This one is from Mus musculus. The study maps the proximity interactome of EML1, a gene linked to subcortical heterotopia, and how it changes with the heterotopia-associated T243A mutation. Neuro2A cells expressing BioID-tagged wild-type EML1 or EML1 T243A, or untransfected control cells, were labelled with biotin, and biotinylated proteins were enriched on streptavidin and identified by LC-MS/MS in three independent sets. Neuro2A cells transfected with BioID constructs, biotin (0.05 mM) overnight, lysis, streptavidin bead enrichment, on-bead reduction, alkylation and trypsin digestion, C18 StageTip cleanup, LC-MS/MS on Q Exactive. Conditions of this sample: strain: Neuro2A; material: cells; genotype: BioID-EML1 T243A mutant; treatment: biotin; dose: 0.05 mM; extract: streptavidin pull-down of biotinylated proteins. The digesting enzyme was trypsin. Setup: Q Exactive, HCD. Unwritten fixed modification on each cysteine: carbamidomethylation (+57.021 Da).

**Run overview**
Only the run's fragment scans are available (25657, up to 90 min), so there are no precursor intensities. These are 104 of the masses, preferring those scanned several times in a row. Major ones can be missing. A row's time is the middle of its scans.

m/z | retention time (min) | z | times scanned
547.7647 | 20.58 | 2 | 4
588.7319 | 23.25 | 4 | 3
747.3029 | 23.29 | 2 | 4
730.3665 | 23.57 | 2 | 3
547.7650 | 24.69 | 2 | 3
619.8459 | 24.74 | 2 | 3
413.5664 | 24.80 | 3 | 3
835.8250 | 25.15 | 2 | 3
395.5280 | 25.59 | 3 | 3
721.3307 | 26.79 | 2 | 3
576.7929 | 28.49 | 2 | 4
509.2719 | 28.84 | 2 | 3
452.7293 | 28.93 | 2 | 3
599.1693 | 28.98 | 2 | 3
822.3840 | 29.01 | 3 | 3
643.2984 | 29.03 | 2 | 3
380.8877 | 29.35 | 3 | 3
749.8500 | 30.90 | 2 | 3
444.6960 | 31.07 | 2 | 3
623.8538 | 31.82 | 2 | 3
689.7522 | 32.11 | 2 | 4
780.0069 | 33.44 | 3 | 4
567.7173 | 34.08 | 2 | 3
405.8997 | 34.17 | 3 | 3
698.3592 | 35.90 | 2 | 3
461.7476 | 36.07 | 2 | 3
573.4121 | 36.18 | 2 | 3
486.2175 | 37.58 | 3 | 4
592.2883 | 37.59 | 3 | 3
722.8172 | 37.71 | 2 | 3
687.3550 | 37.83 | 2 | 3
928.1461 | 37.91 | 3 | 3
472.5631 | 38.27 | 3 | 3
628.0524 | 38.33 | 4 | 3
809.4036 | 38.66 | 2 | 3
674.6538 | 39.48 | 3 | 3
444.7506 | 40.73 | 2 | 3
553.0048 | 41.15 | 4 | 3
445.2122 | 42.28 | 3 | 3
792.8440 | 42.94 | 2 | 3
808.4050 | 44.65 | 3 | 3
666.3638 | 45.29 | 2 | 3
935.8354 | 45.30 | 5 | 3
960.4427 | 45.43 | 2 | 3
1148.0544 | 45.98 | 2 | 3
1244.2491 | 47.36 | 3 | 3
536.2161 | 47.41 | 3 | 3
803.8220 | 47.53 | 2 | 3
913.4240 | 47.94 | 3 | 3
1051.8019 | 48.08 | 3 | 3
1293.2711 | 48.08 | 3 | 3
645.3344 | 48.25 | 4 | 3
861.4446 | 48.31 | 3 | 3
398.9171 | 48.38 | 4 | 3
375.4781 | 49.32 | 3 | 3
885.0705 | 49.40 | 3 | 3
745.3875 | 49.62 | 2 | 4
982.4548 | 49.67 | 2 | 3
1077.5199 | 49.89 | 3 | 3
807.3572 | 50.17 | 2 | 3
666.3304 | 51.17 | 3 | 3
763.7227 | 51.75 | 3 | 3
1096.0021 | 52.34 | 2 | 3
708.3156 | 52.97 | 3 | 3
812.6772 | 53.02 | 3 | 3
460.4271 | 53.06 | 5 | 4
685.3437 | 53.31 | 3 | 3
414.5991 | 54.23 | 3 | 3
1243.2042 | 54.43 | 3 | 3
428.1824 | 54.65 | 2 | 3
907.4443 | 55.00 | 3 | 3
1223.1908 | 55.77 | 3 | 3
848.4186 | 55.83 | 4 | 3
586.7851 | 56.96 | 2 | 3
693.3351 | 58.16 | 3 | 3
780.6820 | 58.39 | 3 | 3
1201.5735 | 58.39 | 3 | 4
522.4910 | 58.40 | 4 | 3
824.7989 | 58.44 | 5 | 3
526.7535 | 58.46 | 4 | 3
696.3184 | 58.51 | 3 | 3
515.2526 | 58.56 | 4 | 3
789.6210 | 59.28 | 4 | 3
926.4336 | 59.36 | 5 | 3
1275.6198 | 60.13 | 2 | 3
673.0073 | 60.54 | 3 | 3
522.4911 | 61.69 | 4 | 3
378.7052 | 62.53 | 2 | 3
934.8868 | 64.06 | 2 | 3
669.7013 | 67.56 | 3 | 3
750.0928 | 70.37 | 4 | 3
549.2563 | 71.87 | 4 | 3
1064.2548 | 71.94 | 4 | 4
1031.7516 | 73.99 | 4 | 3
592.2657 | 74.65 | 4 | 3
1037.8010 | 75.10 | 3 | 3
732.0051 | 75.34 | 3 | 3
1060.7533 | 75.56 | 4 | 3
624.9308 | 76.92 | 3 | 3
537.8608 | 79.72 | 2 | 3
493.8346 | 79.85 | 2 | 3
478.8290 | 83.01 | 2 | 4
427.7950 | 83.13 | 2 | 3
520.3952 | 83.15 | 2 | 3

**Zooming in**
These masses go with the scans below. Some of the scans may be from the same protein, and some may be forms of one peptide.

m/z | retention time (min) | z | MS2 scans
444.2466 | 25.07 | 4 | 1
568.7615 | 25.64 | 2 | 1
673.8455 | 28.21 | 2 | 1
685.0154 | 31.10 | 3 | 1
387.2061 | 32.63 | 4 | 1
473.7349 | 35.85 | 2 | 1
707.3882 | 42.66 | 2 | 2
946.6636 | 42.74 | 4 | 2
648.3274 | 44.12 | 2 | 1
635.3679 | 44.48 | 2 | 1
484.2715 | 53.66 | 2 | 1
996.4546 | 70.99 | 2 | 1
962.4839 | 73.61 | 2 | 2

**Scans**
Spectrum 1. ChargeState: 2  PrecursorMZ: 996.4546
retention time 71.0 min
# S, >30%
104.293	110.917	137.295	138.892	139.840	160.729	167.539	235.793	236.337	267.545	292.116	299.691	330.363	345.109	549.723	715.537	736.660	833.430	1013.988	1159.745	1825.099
Sequences that fit: not identified

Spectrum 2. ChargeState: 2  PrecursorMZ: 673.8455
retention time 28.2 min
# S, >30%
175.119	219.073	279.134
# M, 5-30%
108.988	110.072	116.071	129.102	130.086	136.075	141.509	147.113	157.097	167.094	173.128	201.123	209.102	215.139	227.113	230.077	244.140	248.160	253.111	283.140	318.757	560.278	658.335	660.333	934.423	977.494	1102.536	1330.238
Sequences that fit: unidentified

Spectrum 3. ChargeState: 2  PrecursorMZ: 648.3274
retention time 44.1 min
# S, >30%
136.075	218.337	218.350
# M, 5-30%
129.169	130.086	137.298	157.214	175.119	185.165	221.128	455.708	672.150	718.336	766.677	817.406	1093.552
Sequences that fit:
- TTYLVLDEADR - 90%
Protein: Probable ATP-dependent RNA helicase DDX5 (Ddx5, Q61656)
Fragment matches: 175.119 is y1+ | 718.336 is y6+ | 817.406 is y7+ | 1093.552 is y9+ | 136.075 is Imm-Y

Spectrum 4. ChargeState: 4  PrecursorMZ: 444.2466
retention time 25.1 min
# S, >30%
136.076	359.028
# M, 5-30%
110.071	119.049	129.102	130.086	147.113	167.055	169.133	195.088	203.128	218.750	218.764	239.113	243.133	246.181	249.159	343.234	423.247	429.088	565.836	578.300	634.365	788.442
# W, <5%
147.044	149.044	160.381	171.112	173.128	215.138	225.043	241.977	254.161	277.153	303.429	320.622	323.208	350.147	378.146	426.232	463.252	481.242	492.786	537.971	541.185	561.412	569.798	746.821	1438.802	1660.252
Sequences that fit:
- YLETHPRPPKPDPVK - 90%
Protein: Metastasis-associated protein MTA1 (Mta1, Q8K4B0)
Fragment matches: 147.113 is y1+ | 246.181 is y2+ | 343.234 is y3+ | 565.836 is y10++ | 634.365 is y11++ | 423.247 is y11+++ | 277.153 is b2+ | 129.102 is y1-H2O+ | 130.086 is y1-NH3+ | 249.159 is a2+ | 323.208 is int(PPK) | 481.242 is int(LETH) | 110.071 is Imm-H | 136.076 is Imm-Y

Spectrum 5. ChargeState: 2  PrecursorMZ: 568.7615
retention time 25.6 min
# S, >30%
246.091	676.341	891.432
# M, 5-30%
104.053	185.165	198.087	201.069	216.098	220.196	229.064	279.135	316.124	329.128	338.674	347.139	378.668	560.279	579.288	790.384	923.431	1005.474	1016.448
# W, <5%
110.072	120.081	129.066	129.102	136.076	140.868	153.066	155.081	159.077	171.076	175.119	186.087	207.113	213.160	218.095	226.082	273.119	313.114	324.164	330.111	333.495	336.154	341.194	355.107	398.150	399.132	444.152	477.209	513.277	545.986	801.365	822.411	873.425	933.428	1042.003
Sequences that fit:
- MNTNPSRGPY - 99%
Protein: Large ribosomal subunit protein uL13 (Rpl13a, P19253)
Fragment matches: 279.135 is y2+ | 336.154 is y3+ | 579.288 is y5+ | 676.341 is y6+ | 338.674 is y6++ | 790.384 is y7+ | 891.432 is y8+ | 1005.474 is y9+ | 246.091 is b2+ | 347.139 is b3+ | 801.365 is b7+ | 873.425 is y8-H2O+ | 229.064 is b2-NH3+ | 329.128 is b3-H2O+ | 330.111 is b3-NH3+ | 444.152 is b4-NH3+ | 218.095 is a2+ | 155.081 is int(GP) | 198.087 is int(NT-H2O) | 216.098 is int(NT) | 341.194 is int(PSR) | 104.053 is Imm-M | 136.076 is Imm-Y

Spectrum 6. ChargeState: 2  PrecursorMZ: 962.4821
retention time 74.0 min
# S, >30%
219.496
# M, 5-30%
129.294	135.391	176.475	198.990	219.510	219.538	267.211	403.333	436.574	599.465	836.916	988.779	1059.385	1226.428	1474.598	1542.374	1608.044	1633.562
Sequences that fit: none found

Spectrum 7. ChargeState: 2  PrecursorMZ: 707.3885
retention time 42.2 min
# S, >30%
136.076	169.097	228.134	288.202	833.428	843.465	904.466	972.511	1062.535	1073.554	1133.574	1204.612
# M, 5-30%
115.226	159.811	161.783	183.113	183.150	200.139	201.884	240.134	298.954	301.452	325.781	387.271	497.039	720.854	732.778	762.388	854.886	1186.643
Sequences that fit:
- QVLTELNGIPSSR - 90%
Protein: Ribosomal oxygenase 1 (Riox1, Q9JJF3)
Fragment matches: 843.465 is y8+ | 972.511 is y9+ | 1073.554 is y10+ | 1186.643 is y11+ | 228.134 is b2+ | 200.139 is a2+

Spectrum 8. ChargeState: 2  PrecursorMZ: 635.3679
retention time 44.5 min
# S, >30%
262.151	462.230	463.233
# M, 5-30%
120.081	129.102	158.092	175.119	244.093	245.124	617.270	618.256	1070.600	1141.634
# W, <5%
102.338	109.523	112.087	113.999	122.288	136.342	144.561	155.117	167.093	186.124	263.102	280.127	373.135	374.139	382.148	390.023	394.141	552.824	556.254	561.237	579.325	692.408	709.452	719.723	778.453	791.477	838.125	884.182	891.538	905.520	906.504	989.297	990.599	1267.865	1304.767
Sequences that fit:
- KRPAELLEASR - 65%
- something unlisted - 35%
Protein: Ribosomal oxygenase 1 (Riox1, Q9JJF3), if the peptide is right
Fragment matches: 175.119 is y1+ | 262.151 is y2+ | 462.230 is y4+ | 1141.634 is y10+ | 158.092 is y1-NH3+ | 245.124 is y2-NH3+ | 791.477 is b7-NH3+ | 112.087 is Imm-R-NH3

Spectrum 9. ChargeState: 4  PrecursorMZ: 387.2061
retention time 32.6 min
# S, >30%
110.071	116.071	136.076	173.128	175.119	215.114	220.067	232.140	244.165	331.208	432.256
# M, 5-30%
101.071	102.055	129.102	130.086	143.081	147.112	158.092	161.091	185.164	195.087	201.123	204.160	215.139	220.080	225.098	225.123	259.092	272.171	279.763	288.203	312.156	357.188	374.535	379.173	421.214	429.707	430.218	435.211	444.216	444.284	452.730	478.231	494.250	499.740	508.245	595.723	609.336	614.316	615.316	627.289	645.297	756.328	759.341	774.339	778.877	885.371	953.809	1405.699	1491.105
Sequences that fit:
- HSKYEELQVTVGR - 99%
Protein: Keratin, type II cytoskeletal 2 epidermal (KRT2, P35908, Homo sapiens) (or a close relative), a common contaminant
Fragment matches: 175.119 is y1+ | 232.140 is y2+ | 331.208 is y3+ | 432.256 is y4+ | 225.098 is b2+ | 645.297 is b5+ | 774.339 is b6+ | 444.216 is b7++ | 508.245 is b8++ | 158.092 is y1-NH3+ | 215.114 is y2-NH3+ | 627.289 is b5-H2O+ | 756.328 is b6-H2O+ | 435.211 is b7-H2O++ | 173.128 is int(VT-CO) | 201.123 is int(VT) | 259.092 is int(EE) | 101.071 is Imm-Q | 102.055 is Imm-E | 110.071 is Imm-H | 136.076 is Imm-Y

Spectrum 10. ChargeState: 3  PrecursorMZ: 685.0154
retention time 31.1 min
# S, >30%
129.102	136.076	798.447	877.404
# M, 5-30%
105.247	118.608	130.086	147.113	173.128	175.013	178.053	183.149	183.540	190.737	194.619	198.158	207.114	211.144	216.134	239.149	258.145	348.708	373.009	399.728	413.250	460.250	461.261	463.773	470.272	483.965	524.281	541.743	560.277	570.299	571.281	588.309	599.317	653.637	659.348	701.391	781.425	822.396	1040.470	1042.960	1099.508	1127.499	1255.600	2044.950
Sequences that fit:
- VRVDEYDYSKPIQGQQK - 99%
Protein: Succinate dehydrogenase [ubiquinone] flavoprotein subunit, mitochondrial (Sdha, Q8K2B3)
Fragment matches: 147.113 is y1+ | 460.250 is y4+ | 588.309 is y5+ | 701.391 is y6+ | 798.447 is y7+ | 399.728 is y7++ | 463.773 is y8++ | 470.272 is b4+ | 599.317 is b5+ | 877.404 is b7+ | 1040.470 is b8+ | 1127.499 is b9+ | 1255.600 is b10+ | 129.102 is y1-H2O+ | 130.086 is y1-NH3+ | 258.145 is y2-NH3+ | 571.281 is y5-NH3+ | 781.425 is y7-NH3+ | 239.149 is b2-NH3+ | 1099.508 is a9+ | 183.149 is int(PI-CO) | 211.144 is int(PI) | 216.134 is int(SK) | 524.281 is int(PIQGQ) | 136.076 is Imm-Y

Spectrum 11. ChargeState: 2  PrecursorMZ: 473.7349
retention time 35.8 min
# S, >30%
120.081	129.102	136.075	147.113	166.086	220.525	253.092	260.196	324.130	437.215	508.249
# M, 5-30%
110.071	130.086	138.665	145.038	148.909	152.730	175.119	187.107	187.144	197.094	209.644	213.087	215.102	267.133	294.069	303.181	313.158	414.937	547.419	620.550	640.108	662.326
Sequences that fit:
- DHAIAATTF - 99%
Protein: Myeloid-associated differentiation marker (Myadm, O35682)
Fragment matches: 166.086 is y1+ | 267.133 is y2+ | 253.092 is b2+ | 324.130 is b3+ | 437.215 is b4+ | 508.249 is b5+ | 662.326 is b7-H2O+ | 110.071 is Imm-H | 120.081 is Imm-F

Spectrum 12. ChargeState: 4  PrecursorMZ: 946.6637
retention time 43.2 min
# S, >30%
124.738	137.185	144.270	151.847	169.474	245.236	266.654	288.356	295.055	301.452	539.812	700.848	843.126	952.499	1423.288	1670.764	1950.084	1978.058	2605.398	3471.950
Sequences that fit: no peptide assigned

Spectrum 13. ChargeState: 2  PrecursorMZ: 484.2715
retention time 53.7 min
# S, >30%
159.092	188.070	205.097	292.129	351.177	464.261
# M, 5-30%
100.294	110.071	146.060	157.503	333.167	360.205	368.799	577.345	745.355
Sequences that fit:
- NVHIIVSW - 99%
Protein: ADP/ATP translocase 1 (Slc25a4, P48962)
Fragment matches: 205.097 is y1+ | 292.129 is y2+ | 351.177 is b3+ | 464.261 is b4+ | 577.345 is b5+ | 333.167 is b3-H2O+ | 110.071 is Imm-H | 159.092 is Imm-W

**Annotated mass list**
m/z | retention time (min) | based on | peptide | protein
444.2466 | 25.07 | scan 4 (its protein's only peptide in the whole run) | YLETHPRPPKPDPVK | Mta1 (rests on one peptide)
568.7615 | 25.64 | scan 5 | MNTNPSRGPY | Rpl13a
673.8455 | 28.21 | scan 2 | unassigned | -
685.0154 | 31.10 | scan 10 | VRVDEYDYSKPIQGQQK | Sdha
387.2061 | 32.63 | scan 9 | HSKYEELQVTVGR | KRT2 of Homo sapiens (or a close relative), a contaminant
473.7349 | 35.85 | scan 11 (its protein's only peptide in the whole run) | DHAIAATTF | Myadm (rests on one peptide)
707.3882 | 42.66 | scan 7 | QVLTELNGIPSSR | Riox1
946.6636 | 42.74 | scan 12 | unassigned | -
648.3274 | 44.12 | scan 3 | TTYLVLDEADR | Ddx5
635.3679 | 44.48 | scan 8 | KRPAELLEASR (uncertain) | Riox1, if the peptide is right
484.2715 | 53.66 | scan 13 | NVHIIVSW | Slc25a4
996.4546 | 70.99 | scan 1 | unassigned | -
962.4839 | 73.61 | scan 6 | unassigned | -